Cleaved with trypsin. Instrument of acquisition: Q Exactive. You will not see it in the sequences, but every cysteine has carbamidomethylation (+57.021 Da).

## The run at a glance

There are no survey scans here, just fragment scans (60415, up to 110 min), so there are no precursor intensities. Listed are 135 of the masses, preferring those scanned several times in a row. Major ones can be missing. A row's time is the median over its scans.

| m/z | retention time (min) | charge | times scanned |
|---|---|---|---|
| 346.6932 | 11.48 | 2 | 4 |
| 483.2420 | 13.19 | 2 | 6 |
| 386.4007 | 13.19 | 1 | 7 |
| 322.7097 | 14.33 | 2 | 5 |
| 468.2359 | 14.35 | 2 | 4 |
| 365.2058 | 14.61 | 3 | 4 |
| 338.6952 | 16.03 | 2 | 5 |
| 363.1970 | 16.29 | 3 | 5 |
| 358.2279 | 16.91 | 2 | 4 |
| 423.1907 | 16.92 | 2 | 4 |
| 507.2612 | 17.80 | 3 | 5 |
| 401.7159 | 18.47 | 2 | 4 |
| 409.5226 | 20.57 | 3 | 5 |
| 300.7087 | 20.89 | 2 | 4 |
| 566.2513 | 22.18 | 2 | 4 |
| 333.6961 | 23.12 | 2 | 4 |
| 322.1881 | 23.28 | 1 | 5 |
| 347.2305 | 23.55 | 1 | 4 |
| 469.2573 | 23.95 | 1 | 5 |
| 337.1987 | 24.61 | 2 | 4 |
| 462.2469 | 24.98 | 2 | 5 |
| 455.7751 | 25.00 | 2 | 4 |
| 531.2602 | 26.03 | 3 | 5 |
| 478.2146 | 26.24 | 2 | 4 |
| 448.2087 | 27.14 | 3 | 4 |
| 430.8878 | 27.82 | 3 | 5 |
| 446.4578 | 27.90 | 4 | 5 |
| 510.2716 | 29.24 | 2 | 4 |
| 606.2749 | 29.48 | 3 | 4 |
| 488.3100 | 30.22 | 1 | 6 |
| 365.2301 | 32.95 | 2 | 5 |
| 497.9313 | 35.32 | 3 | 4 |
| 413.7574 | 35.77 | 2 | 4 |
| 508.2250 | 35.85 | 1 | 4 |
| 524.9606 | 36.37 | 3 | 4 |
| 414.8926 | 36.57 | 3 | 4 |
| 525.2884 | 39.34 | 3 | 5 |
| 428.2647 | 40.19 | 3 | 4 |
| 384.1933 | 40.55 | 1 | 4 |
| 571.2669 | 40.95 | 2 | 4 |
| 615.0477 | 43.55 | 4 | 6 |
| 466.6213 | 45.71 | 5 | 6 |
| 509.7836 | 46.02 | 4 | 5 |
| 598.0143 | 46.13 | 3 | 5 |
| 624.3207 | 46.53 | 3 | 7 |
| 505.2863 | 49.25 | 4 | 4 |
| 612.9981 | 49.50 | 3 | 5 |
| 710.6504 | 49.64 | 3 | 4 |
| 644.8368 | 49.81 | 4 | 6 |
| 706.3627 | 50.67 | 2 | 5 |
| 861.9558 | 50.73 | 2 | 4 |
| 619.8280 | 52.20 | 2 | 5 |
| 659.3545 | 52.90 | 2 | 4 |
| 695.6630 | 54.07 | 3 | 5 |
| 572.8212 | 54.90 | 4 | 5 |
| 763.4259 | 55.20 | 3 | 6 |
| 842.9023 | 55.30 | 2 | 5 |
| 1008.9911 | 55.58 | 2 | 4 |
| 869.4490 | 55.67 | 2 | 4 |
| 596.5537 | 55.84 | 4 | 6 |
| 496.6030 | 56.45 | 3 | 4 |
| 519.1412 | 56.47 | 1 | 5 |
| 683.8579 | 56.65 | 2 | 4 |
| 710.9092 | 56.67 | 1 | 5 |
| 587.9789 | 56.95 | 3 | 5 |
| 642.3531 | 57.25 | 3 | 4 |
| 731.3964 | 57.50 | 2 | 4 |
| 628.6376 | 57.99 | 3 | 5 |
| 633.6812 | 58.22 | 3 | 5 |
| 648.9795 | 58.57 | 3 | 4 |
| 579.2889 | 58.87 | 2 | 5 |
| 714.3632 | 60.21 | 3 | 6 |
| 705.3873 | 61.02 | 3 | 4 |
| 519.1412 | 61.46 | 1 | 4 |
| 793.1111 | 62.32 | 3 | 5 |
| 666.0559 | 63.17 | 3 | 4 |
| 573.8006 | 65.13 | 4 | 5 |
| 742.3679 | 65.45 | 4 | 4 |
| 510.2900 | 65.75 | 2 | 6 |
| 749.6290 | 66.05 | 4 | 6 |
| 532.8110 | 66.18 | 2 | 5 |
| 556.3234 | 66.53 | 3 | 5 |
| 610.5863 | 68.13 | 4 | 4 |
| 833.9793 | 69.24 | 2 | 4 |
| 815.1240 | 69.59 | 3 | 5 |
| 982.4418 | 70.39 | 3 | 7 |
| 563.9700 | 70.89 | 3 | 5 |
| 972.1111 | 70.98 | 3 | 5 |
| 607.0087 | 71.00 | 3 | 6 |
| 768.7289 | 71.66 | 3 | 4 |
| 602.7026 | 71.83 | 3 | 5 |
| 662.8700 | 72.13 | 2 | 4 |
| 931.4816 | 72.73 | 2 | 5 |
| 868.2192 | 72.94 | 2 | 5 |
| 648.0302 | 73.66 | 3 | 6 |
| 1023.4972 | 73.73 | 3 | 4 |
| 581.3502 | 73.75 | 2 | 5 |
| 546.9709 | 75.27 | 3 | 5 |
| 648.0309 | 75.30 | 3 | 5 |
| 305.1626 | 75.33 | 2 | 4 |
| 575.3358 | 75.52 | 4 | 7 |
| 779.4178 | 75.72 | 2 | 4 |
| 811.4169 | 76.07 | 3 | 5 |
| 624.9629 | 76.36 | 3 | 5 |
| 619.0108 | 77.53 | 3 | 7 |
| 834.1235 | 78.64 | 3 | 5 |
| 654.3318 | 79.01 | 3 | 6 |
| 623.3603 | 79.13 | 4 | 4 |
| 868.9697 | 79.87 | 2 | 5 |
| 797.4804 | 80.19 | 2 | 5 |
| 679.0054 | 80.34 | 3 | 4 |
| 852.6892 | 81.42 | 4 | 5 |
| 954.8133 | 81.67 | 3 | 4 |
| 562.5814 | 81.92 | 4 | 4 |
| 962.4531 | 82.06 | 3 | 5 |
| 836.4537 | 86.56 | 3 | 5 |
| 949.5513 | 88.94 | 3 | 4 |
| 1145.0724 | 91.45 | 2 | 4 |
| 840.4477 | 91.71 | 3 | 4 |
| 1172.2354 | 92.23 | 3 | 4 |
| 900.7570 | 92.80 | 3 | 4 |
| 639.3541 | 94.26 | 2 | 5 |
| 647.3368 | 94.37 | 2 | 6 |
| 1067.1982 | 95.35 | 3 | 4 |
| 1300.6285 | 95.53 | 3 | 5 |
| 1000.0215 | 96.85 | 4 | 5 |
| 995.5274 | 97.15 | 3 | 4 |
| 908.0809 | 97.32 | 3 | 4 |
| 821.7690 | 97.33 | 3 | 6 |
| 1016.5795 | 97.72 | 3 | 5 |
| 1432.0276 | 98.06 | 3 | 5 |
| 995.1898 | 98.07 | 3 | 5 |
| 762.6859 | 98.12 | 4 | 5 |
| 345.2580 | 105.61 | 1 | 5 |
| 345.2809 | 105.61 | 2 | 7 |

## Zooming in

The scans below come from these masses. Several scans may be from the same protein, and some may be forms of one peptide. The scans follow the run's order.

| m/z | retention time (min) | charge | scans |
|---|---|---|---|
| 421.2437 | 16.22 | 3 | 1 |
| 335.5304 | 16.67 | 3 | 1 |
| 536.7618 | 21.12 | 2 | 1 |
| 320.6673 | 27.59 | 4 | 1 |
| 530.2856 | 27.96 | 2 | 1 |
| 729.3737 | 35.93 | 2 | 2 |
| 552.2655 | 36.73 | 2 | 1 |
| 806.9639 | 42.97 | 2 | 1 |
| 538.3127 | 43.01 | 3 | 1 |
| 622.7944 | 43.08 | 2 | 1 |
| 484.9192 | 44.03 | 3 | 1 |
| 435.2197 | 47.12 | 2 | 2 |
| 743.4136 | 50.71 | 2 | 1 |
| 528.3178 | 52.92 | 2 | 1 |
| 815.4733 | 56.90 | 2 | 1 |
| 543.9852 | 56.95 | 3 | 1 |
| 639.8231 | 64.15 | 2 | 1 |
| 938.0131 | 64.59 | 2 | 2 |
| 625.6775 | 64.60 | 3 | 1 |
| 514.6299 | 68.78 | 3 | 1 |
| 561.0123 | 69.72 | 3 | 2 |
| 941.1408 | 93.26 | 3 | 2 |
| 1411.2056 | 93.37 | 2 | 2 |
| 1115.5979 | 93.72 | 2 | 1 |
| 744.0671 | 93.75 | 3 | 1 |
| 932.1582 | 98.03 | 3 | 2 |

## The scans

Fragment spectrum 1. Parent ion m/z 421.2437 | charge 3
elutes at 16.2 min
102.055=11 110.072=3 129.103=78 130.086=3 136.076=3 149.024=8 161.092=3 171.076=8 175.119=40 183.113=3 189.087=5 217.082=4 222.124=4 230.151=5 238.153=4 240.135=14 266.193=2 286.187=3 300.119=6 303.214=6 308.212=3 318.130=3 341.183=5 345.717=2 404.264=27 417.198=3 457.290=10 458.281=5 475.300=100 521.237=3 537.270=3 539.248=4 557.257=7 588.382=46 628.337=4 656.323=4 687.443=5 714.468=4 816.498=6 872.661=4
Fragment matches: y1 175.119, y2 303.214, y3 404.264, y4 475.300, y4 2+ 238.153, y5 588.382, y6 687.443, y7 816.498, y2-NH3 286.187, y4-H2O 457.290, b2-H2O 240.135, b3-H2O 341.183, b5-H2O 557.257, b6-H2O 656.323, a1 102.055, a2 230.151, TS-CO internal 161.092, TS-H2O internal 171.076, TS internal 189.087, SE internal 217.082, TSE-H2O internal 300.119, TSE internal 318.130, TSEV internal 417.198
Rank 1: EKTSEVIATKR
ID confidence: high

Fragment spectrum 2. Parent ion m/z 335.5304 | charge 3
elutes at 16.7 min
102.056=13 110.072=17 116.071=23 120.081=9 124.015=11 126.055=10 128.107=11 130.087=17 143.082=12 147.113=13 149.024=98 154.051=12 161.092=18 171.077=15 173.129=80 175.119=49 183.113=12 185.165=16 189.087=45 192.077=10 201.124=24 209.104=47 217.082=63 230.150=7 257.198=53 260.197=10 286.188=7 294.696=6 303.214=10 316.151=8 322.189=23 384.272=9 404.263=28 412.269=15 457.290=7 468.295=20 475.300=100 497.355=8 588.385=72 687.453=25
Compared with scan 1, this peptide measures about 257.14 Da lighter. Shared peaks include scan 1's y1, y2, y3, y4, y5 and y6.
Fragment matches: y1 175.119, y2 303.214, y3 404.263, y4 475.300, y5 588.385, y5 2+ 294.696, y6 687.453, b2 189.087, y2-NH3 286.188, y4-H2O 457.290, b2-H2O 171.077, a2 161.092, SEV internal 316.151, immonium E 102.056
Rank 1: TSEVIATKR
ID confidence: high

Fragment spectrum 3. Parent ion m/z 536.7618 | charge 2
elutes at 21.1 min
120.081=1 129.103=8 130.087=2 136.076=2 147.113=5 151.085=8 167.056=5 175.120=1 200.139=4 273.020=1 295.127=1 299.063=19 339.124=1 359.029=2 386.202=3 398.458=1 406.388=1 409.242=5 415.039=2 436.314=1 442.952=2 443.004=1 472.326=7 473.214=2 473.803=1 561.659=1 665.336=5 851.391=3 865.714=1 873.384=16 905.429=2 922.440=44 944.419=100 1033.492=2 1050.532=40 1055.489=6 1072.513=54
Fragment matches: nothing assigned
Rank 1: unidentified

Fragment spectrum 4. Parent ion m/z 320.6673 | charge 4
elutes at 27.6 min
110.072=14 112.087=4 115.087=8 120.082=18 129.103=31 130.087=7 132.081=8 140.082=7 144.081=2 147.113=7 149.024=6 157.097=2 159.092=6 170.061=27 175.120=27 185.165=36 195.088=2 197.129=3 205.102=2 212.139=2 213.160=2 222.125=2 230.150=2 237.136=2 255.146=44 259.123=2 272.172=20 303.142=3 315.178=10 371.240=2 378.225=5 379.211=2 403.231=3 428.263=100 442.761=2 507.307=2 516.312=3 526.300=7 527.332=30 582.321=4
Fragment matches: y1 147.113, y4 507.307, b3 428.263, y1-H2O 129.103, y1-NH3 130.087, a2 272.172, immonium R-NH3 112.087, immonium F 120.082, immonium W 159.092
Rank 1: WIKDDDGRFK
ID confidence: medium

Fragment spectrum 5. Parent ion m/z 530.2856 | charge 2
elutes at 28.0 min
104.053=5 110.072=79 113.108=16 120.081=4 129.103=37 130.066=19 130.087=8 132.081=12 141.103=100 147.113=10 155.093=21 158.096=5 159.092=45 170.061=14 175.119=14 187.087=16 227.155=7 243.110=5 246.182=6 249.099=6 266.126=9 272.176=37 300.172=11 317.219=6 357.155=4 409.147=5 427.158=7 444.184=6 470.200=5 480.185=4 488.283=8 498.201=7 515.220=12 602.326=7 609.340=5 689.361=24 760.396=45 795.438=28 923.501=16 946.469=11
Fragment matches: y1 147.113, y2 246.182, y3 317.219, y5 488.283, y6 602.326, y7 689.361, y8 760.396, y9 946.469, b2 300.172, y1-H2O 129.103, y1-NH3 130.087, a2 272.176, GNA internal 243.110, NGNA internal 357.155, immonium W 159.092
Rank 1: IWASNGNAVK
ID confidence: high

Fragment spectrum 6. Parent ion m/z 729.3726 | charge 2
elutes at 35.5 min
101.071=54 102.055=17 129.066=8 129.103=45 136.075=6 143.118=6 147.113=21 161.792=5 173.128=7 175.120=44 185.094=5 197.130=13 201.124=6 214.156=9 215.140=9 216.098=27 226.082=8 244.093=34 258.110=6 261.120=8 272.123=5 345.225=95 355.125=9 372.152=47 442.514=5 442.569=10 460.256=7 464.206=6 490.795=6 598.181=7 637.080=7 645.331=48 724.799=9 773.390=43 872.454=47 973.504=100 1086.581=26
Fragment matches: y1 175.120, y3 345.225, y4 460.256, y6 645.331, y7 773.390, y8 872.454, y9 973.504, y10 1086.581, b2 244.093, b3 372.152, b2-H2O 226.082, b3-NH3 355.125, a2 216.098, TV-CO internal 173.128, LT-H2O internal 197.130, TV internal 201.124, LT internal 215.140, EQ internal 258.110, immonium Q 101.071, immonium E 102.055
Rank 1: NEQLTVQANN[Deamidated]GIR
ID confidence: high

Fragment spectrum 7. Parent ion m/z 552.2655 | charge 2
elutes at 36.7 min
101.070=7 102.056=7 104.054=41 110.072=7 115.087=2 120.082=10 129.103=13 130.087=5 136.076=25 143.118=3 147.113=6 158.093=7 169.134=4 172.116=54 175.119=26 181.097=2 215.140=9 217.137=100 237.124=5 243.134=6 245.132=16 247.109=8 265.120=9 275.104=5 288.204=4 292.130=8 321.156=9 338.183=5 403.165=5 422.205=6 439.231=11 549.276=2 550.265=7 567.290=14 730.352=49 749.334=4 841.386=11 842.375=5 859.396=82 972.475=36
Fragment matches: y1 175.119, y2 338.183, y3 439.231, y4 567.290, y5 730.352, y6 859.396, y7 972.475, b2 245.132, y1-NH3 158.093, y2-NH3 321.156, y3-NH3 422.205, y4-H2O 549.276, y4-NH3 550.265, y6-H2O 841.386, y6-NH3 842.375, a2 217.137, LE-CO internal 215.140, TY-CO internal 237.124, LE internal 243.134, TY-H2O internal 247.109, TY internal 265.120, YQ internal 292.130, immonium Q 101.070, immonium E 102.056, immonium M 104.054, immonium Y 136.076
Rank 1: MLEYQTYR
ID confidence: high

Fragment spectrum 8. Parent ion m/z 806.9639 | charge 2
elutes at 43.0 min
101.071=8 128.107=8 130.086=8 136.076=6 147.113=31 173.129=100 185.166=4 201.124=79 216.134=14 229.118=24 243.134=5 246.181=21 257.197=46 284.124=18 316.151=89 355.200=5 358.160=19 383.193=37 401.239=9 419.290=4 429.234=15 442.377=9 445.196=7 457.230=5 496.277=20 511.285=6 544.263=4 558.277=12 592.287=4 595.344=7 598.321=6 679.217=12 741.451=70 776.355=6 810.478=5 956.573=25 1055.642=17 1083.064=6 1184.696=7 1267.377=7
Fragment matches: y1 147.113, y2 246.181, y7 741.451, y9 956.573, y10 1055.642, y11 1184.696, b2 201.124, b3 316.151, b4 429.234, b5 558.277, y1-NH3 130.086, a2 173.129, a4 401.239, SK internal 216.134, DI internal 229.118, IE internal 243.134, PGE internal 284.124, DIE internal 358.160, PGEV internal 383.193, VDIE internal 457.230, PGEVI internal 496.277, PGEVIV internal 595.344
Rank 1: TVDIEVSKPGEVIVK
ID confidence: high

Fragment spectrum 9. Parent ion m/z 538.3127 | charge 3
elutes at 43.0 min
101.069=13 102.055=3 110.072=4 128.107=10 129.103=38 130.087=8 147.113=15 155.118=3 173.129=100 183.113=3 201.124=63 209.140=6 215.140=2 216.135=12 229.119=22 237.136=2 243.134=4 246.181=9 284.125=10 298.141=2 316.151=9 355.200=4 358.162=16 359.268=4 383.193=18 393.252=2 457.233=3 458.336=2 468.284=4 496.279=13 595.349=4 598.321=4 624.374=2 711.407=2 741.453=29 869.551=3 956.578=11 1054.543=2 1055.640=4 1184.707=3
Same neutral mass as scan 8, at another charge and at about the same time. Recurring here: that scan's b2, b3, y1, y2, y7, y9, y10 and y11.
Fragment matches: y1 147.113, y2 246.181, y3 359.268, y4 458.336, y7 741.453, y8 869.551, y9 956.578, y10 1055.640, y11 1184.707, b2 201.124, b3 316.151, y1-H2O 129.103, y1-NH3 130.087, b2-H2O 183.113, b3-H2O 298.141, a2 173.129, IE-CO internal 215.140, SK internal 216.135, DI internal 229.119, IE internal 243.134, PGE internal 284.125, DIE internal 358.162, PGEV internal 383.193, VDIE internal 457.233, PGEVI internal 496.279, PGEVIV internal 595.349, immonium E 102.055
Rank 1: TVDIEVSKPGEVIVK
ID confidence: high

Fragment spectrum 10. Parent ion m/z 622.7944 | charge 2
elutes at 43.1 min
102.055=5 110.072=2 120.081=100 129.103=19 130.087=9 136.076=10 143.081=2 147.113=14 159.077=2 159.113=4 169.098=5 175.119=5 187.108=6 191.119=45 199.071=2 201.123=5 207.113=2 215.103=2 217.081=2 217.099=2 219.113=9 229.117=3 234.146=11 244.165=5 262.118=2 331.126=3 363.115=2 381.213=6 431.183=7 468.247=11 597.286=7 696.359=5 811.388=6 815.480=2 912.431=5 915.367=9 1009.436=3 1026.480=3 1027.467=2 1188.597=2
Fragment matches: y1 147.113, y2 234.146, y3 381.213, y4 468.247, y5 597.286, y6 696.359, y7 811.388, y8 912.431, y9 1026.480, b2 219.113, y1-H2O 129.103, y1-NH3 130.087, y9-NH3 1009.436, a2 191.119, DV-CO internal 187.108, TD-H2O internal 199.071, VE-CO internal 201.123, DV internal 215.103, TD internal 217.081, VE internal 229.117, FN internal 262.118, NTD internal 331.126, immonium E 102.055, immonium F 120.081
Rank 1: AFNTDVESFSK
ID confidence: high

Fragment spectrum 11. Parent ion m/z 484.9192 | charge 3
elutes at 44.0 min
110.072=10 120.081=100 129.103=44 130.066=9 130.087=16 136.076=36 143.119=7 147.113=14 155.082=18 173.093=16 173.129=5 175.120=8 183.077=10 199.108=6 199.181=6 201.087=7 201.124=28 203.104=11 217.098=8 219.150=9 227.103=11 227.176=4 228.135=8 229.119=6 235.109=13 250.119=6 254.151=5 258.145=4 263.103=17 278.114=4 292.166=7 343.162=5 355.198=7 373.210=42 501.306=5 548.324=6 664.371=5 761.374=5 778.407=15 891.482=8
Fragment matches: y1 147.113, y3 373.210, y4 501.306, y5 664.371, y6 778.407, b2 201.087, y1-H2O 129.103, y1-NH3 130.087, y2-H2O 258.145, y2-NH3 2+ 130.066, y3-H2O 355.198, y6-NH3 761.374, b2-H2O 183.077, a2 173.093, PE-CO internal 199.108, DL-CO internal 201.124, PE internal 227.103, LN internal 228.135, DL internal 229.119, FD-CO internal 235.109, NY-CO internal 250.119, FD internal 263.103, NY internal 278.114, YK internal 292.166, DLN internal 343.162, immonium F 120.081, immonium Y 136.076
Rank 1: EAVFDLNYKPEK
ID confidence: high

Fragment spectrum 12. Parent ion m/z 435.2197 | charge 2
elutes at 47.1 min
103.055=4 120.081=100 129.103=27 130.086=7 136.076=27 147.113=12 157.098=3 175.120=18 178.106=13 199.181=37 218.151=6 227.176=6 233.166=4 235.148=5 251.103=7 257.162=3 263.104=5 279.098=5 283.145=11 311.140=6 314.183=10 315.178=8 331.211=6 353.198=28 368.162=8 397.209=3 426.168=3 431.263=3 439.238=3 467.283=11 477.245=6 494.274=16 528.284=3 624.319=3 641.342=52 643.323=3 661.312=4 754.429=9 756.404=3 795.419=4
Fragment matches: nothing assigned
Rank 1: no confident match

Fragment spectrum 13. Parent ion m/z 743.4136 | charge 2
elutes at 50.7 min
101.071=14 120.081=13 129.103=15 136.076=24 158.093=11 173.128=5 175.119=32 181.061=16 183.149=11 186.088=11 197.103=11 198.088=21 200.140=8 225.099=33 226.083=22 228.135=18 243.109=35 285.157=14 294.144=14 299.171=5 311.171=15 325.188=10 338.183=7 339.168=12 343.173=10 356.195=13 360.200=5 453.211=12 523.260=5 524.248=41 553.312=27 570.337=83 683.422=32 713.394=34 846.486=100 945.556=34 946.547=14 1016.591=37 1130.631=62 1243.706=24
Fragment matches: y1 175.119, y3 360.200, y5 570.337, y6 683.422, y7 846.486, y8 945.556, y9 1016.591, y10 1130.631, b2 243.109, b3 356.195, y1-NH3 158.093, y3-NH3 343.173, y5-NH3 553.312, b2-H2O 225.099, b2-NH3 226.083, b3-H2O 338.183, b3-NH3 339.168, b4-NH3 453.211, b5-H2O 523.260, b5-NH3 524.248, a1 101.071, NA internal 186.088, NI-CO internal 200.140, NI internal 228.135, NAV internal 285.157, INA internal 299.171, PIN internal 325.188, immonium Y 136.076
Rank 1: QNINAVYIPINAR
ID confidence: high

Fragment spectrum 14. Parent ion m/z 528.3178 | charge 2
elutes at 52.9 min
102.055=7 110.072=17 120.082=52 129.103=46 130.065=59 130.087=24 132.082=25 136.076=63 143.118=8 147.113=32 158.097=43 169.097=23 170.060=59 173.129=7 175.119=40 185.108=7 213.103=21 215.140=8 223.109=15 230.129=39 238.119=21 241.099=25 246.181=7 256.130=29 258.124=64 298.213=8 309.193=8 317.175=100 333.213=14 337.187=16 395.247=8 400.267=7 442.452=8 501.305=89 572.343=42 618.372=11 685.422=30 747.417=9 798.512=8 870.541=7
Fragment matches: y1 147.113, y2 246.181, y3 333.213, y5 501.305, y6 572.343, y7 685.422, y8 798.512, b2 258.124, y1-H2O 129.103, y1-NH3 130.087, a2 230.129, PAS-H2O internal 238.119, PAS internal 256.130, AIL internal 298.213
Rank 1: WAILAPASVK
ID confidence: high

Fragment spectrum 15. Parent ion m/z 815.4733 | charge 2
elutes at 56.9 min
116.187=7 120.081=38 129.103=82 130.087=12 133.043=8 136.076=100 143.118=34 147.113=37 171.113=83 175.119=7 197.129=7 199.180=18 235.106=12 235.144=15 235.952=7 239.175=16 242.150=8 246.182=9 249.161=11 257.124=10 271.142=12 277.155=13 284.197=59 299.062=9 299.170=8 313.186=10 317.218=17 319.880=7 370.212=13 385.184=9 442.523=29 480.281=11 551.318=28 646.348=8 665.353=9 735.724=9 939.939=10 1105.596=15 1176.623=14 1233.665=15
Fragment matches: y1 147.113, y2 246.182, y3 317.218, y4 480.281, y5 551.318, y12 1105.596, y13 1176.623, y14 1233.665, b2 171.113, b3 284.197, y1-H2O 129.103, y1-NH3 130.087, y15-NH3 2+ 665.353, a2 143.118, AY internal 235.106, IGA internal 242.150, AGGA internal 257.124, AAQ internal 271.142, QAV internal 299.170, immonium Y 136.076
Rank 1: VAIIGAGGAAQAVAYAVK
ID confidence: high

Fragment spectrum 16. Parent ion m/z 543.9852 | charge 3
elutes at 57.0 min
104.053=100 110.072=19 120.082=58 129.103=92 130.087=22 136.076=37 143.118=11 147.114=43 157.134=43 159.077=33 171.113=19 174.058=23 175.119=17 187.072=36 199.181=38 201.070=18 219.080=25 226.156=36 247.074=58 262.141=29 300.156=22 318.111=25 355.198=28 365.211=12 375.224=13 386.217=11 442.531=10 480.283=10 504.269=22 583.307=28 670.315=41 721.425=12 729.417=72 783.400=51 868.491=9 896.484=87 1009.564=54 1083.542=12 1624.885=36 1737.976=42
Same neutral mass as scan 15, at another charge and at about the same time. The peaks in common include scan 15's b2, y1 and y4.
Fragment matches: y1 147.114, y4 480.283, y7 721.425, b2 171.113, y1-H2O 129.103, y1-NH3 130.087, a2 143.118, immonium Y 136.076
Rank 1: VAIIGAGGAAQAVAYAVK
ID confidence: low
Likely also present: MDALITERPADLLPKELDK (4+), giving b2 247.074, y2 262.141, b3 318.111, y3 375.224, y4 504.269, y6 729.417, y14 1624.885, y15 1737.976

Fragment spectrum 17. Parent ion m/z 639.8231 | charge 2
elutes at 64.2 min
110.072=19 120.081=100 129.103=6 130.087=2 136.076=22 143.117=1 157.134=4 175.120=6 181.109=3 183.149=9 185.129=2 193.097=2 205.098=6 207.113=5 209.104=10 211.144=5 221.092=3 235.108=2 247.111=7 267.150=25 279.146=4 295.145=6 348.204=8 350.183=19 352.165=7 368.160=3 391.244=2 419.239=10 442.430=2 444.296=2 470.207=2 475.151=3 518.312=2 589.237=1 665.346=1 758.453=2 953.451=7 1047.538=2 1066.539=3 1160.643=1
Fragment matches: y2 247.111, y6 665.346, b2 295.145, b3 352.165, a2 267.150, HA-CO internal 181.109, PI-CO internal 183.149, GY-CO internal 193.097, FG internal 205.098, HA internal 209.104, PI internal 211.144, GY internal 221.092, PIH internal 348.204, FGY internal 368.160, PIHA internal 419.239, immonium H 110.072, immonium F 120.081, immonium Y 136.076
Rank 1: FFGYVPIHAPM
ID confidence: fairly high

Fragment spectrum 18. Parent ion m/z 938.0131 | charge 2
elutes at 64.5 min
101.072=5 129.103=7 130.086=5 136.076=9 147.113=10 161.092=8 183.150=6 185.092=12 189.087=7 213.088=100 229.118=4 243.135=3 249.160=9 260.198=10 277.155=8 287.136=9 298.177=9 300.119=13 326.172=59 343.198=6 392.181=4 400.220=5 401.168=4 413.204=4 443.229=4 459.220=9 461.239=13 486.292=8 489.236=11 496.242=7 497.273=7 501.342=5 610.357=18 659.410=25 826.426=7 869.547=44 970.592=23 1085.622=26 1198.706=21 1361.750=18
Fragment matches: y1 147.113, y2 260.198, y4 501.342, y6 659.410, y8 869.547, y9 970.592, y10 1085.622, y11 1198.706, b2 189.087, b4 401.168, y1-H2O 129.103, y1-NH3 130.086, b5-H2O 496.242, a2 161.092, GTQ internal 287.136, SPD internal 300.119, PDL internal 326.172, TQI internal 343.198, DLY internal 392.181, IGTQ internal 400.220, SPDL internal 413.204, PDLY internal 489.236, PIGTQ internal 497.273, PIGTQI internal 610.357, immonium Q 101.072, immonium Y 136.076
Rank 1: TSPDLYLDTPIGTQIIK
ID confidence: high

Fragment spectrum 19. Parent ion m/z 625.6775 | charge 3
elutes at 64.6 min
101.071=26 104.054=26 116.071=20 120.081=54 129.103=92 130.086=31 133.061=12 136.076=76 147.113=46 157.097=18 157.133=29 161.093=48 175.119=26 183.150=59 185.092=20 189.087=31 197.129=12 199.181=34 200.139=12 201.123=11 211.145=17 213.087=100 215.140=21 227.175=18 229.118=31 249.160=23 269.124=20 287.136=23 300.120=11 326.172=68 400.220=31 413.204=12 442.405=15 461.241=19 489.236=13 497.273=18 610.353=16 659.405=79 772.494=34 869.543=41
Same neutral mass as scan 18, in a different charge state and at about the same time. Recurring here: that scan's b2, y1, y6 and y8.
Fragment matches: y1 147.113, y6 659.405, y7 772.494, y8 869.543, b2 189.087, y1-H2O 129.103, y1-NH3 130.086, a2 161.093, GTQ-H2O internal 269.124, GTQ internal 287.136, SPD internal 300.120, PDL internal 326.172, IGTQ internal 400.220, SPDL internal 413.204, PDLY internal 489.236, PIGTQ internal 497.273, PIGTQI internal 610.353, immonium Q 101.071, immonium Y 136.076
Rank 1: TSPDLYLDTPIGTQIIK
ID confidence: fairly high

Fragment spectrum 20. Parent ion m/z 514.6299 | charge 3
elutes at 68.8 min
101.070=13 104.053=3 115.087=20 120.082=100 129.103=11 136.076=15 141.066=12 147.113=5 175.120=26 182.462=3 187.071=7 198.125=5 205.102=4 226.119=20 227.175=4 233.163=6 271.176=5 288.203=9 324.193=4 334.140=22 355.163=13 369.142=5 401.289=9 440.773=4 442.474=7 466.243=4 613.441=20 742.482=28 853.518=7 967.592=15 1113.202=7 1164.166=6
Fragment matches: y1 175.120, y2 288.203, y3 401.289, y5 613.441, y6 742.482, y8 967.592, b2 187.071, b3 334.140, y2-NH3 271.176, y7-NH3 853.518, QP-CO internal 198.125, QP internal 226.119, LL internal 227.175, PQE internal 355.163, immonium Q 101.070, immonium F 120.082
Rank 1: ADFLQPQEVLLIR
ID confidence: high

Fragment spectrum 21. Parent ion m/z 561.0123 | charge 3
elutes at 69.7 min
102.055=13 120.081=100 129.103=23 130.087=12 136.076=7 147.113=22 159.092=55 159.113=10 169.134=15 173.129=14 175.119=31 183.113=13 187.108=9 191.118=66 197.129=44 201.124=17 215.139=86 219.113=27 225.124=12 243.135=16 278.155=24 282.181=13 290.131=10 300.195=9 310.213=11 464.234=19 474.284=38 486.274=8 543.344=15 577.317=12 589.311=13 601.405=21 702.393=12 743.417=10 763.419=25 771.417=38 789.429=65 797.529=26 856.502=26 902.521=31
Fragment matches: y1 175.119, y5 601.405, y7 797.529, b7 771.417, a7 743.417, LPV internal 310.213, immonium E 102.055, immonium F 120.081
Rank 1: RFPELAGLPVILTVR
ID confidence: fairly high
Likely also present: AFLSIDWIR (2+), giving b2 219.113, y3 474.284, y4 589.311, y5 702.393, y6 789.429

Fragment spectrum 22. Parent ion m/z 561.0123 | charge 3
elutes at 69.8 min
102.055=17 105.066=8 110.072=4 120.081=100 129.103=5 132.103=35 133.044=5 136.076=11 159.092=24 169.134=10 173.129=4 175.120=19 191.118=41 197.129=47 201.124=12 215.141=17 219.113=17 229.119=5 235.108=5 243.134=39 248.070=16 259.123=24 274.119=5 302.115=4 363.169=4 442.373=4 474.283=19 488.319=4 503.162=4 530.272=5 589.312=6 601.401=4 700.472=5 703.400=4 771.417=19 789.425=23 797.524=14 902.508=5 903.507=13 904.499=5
Same precursor as scan 21 and at about the same time. Recurring here: that scan's b7, y1, y5 and y7.
Fragment matches: y1 175.120, y4 488.319, y5 601.401, y6 700.472, y7 797.524, b4 530.272, b7 771.417, immonium E 102.055, immonium F 120.081
Rank 1: RFPELAGLPVILTVR
ID confidence: high
Likely also present: AFLSIDWIR (2+), giving b2 219.113, y3 474.283, y4 589.312, y6 789.425, y7 902.508

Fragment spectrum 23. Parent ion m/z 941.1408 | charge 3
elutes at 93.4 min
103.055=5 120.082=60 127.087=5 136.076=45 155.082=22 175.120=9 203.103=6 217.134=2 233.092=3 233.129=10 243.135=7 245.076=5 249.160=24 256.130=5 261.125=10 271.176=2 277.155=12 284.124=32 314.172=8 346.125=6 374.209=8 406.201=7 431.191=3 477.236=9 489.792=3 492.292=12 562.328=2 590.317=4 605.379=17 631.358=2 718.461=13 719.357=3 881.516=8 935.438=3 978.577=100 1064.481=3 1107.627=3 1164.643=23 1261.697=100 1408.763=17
Fragment matches: y1 175.120, y4 492.292, y5 605.379, y6 718.461, y7 881.516, y8 978.577, y8 2+ 489.792, y9 1107.627, y10 1164.643, y11 1261.697, y11 2+ 631.358, y12 1408.763, b2 277.155, b3 406.201, b4 477.236, b5 590.317, b6 719.357, b8 935.438, b9 1064.481, y2-NH3 271.176, a2 249.160, a5 562.328, PG-CO internal 127.087, PG internal 155.082, PY-CO internal 233.129, LE internal 243.135, DE internal 245.076, PY internal 261.125, PGE internal 284.124, LEA internal 314.172, ETD internal 346.125, PYI internal 374.209, FPGE internal 431.191, immonium F 120.082, immonium Y 136.076
Rank 1: YLEALETDEYSVFPGEPYILGFLR
ID confidence: high

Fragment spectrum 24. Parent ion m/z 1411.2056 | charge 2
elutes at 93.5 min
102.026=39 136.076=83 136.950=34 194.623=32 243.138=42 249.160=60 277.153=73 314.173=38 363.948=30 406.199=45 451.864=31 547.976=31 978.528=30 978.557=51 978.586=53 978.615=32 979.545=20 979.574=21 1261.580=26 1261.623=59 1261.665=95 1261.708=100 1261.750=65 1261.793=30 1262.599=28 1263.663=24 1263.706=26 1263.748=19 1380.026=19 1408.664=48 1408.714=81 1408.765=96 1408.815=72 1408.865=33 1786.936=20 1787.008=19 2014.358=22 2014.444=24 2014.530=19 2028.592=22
The same neutral mass as scan 23, at another charge and at about the same time. Shared peaks include scan 23's b2, b3, y8, y11 and y12.
Fragment matches: y8 978.586, y11 1261.708, y12 1408.765, b2 277.153, b3 406.199, a2 249.160, LEA internal 314.173, immonium Y 136.076
Rank 1: YLEALETDEYSVFPGEPYILGFLR
ID confidence: low

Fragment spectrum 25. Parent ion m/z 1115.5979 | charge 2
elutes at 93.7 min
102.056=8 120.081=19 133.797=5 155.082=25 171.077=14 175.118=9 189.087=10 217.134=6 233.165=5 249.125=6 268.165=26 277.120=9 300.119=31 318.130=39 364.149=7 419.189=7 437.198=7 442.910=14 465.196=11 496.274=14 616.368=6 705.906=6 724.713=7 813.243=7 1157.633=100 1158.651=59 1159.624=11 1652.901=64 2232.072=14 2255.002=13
Fragment matches: y1 175.118, y9 1157.633, y14 1652.901, b2 189.087, b3 318.130, b4 465.196, b2-H2O 171.077, b3-H2O 300.119, PG internal 155.082, EF-CO internal 249.125, IPG internal 268.165, EF internal 277.120, SEF internal 364.149, PGLID internal 496.274, immonium E 102.056, immonium F 120.081
Rank 1: TSEFIPGLIDPFSLVYLYR
ID confidence: fairly high

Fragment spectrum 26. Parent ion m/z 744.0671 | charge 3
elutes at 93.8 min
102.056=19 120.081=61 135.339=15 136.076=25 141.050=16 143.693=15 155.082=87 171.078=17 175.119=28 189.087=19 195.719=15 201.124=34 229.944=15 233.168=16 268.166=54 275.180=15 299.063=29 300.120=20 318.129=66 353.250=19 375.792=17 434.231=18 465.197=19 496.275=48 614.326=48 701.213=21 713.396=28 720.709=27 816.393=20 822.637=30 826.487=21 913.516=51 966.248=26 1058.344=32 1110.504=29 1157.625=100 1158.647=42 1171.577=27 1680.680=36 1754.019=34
Same neutral mass as scan 25, at another charge and at about the same time. Recurring here: scan 25's b2, b3, b4, y1 and y9.
Fragment matches: y1 175.119, y4 614.326, y5 713.396, y6 826.487, y7 913.516, y9 1157.625, b2 189.087, b3 318.129, b4 465.197, b2-H2O 171.078, b3-H2O 300.120, PG internal 155.082, SL internal 201.124, IPG internal 268.166, PGLID internal 496.275, immonium E 102.056, immonium F 120.081, immonium Y 136.076
Rank 1: TSEFIPGLIDPFSLVYLYR
ID confidence: high

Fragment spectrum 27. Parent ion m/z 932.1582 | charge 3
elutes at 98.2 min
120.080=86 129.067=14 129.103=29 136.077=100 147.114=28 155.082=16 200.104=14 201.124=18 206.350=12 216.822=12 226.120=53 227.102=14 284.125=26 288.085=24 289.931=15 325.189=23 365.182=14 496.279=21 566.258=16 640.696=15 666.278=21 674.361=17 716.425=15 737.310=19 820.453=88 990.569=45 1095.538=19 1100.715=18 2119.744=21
Fragment matches: nothing assigned
Rank 1: unassigned

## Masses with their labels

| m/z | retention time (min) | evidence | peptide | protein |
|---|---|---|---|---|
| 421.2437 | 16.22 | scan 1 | EKTSEVIATKR | Helix-turn-helix domain-containing protein (A0A0B7H1F1) |
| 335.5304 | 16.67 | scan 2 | TSEVIATKR | Helix-turn-helix domain-containing protein (A0A0B7H1F1) |
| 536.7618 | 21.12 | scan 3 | unlabelled | - |
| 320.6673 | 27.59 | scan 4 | WIKDDDGRFK (uncertain) | Helix-turn-helix domain-containing protein (A0A0B7H1F1), if the peptide is right |
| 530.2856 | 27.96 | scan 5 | IWASNGNAVK | Helix-turn-helix domain-containing protein (A0A0B7H1F1) |
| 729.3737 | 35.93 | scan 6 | NEQLTVQANN[Deamidated]GIR | Helix-turn-helix domain-containing protein (A0A0B7H1F1) |
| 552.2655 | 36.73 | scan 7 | MLEYQTYR | shikimate dehydrogenase (NADP(+)) (A0A0B7H2V4) |
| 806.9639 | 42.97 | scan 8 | TVDIEVSKPGEVIVK | Helix-turn-helix domain-containing protein (A0A0B7H1F1) |
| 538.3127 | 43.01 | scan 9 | TVDIEVSKPGEVIVK | Helix-turn-helix domain-containing protein (A0A0B7H1F1) |
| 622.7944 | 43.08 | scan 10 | AFNTDVESFSK | shikimate dehydrogenase (NADP(+)) (A0A0B7H2V4) |
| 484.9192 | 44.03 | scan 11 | EAVFDLNYKPEK | shikimate dehydrogenase (NADP(+)) (A0A0B7H2V4) |
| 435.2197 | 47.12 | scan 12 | unlabelled | - |
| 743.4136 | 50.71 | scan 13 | QNINAVYIPINAR | shikimate dehydrogenase (NADP(+)) (A0A0B7H2V4) |
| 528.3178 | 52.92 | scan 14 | WAILAPASVK | shikimate dehydrogenase (NADP(+)) (A0A0B7H2V4) |
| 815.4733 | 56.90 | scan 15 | VAIIGAGGAAQAVAYAVK | shikimate dehydrogenase (NADP(+)) (A0A0B7H2V4) |
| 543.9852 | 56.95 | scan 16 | VAIIGAGGAAQAVAYAVK (uncertain) | shikimate dehydrogenase (NADP(+)) (A0A0B7H2V4), if the peptide is right |
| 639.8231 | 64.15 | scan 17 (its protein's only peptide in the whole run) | FFGYVPIHAPM | TRAP transporter large permease (A0A0B7GWL9) (rests on one peptide) |
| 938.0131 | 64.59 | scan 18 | TSPDLYLDTPIGTQIIK | Helix-turn-helix domain-containing protein (A0A0B7H1F1) |
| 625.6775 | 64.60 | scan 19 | TSPDLYLDTPIGTQIIK | Helix-turn-helix domain-containing protein (A0A0B7H1F1) |
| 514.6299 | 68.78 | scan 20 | ADFLQPQEVLLIR | shikimate dehydrogenase (NADP(+)) (A0A0B7H2V4) |
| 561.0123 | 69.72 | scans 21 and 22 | RFPELAGLPVILTVR | shikimate dehydrogenase (NADP(+)) (A0A0B7H2V4) |
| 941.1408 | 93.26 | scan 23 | YLEALETDEYSVFPGEPYILGFLR | Helix-turn-helix domain-containing protein (A0A0B7H1F1) |
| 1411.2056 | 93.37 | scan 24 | YLEALETDEYSVFPGEPYILGFLR (uncertain) | Helix-turn-helix domain-containing protein (A0A0B7H1F1), if the peptide is right |
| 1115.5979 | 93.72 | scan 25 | TSEFIPGLIDPFSLVYLYR | shikimate dehydrogenase (NADP(+)) (A0A0B7H2V4) |
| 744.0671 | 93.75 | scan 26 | TSEFIPGLIDPFSLVYLYR | shikimate dehydrogenase (NADP(+)) (A0A0B7H2V4) |
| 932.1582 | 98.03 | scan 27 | unlabelled | - |

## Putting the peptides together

- Scans 1, 2, 5, 6, 8, 9, 18, 19 and 23: 7 peptides of Helix-turn-helix domain-containing protein (FUT82_16235, A0A0B7H1F1, Treponema phagedenis). These scans cover residues 32-55, 134-144, 182-198, 311-333 and 342-356 of its 376 residues. Scans 4 and 24 may belong here too.
- Scans 7, 10, 11, 13, 14, 15, 20, 21, 22, 25 and 26: 9 peptides of shikimate dehydrogenase (NADP(+)) (FUT82_02890, A0A0B7H2V4, Treponema phagedenis). These scans cover residues 35-62, 208-226, 260-272, 328-338, 354-371, 398-407, 442-453 and 473-480 of its 496 residues. Scan 16 may belong here too.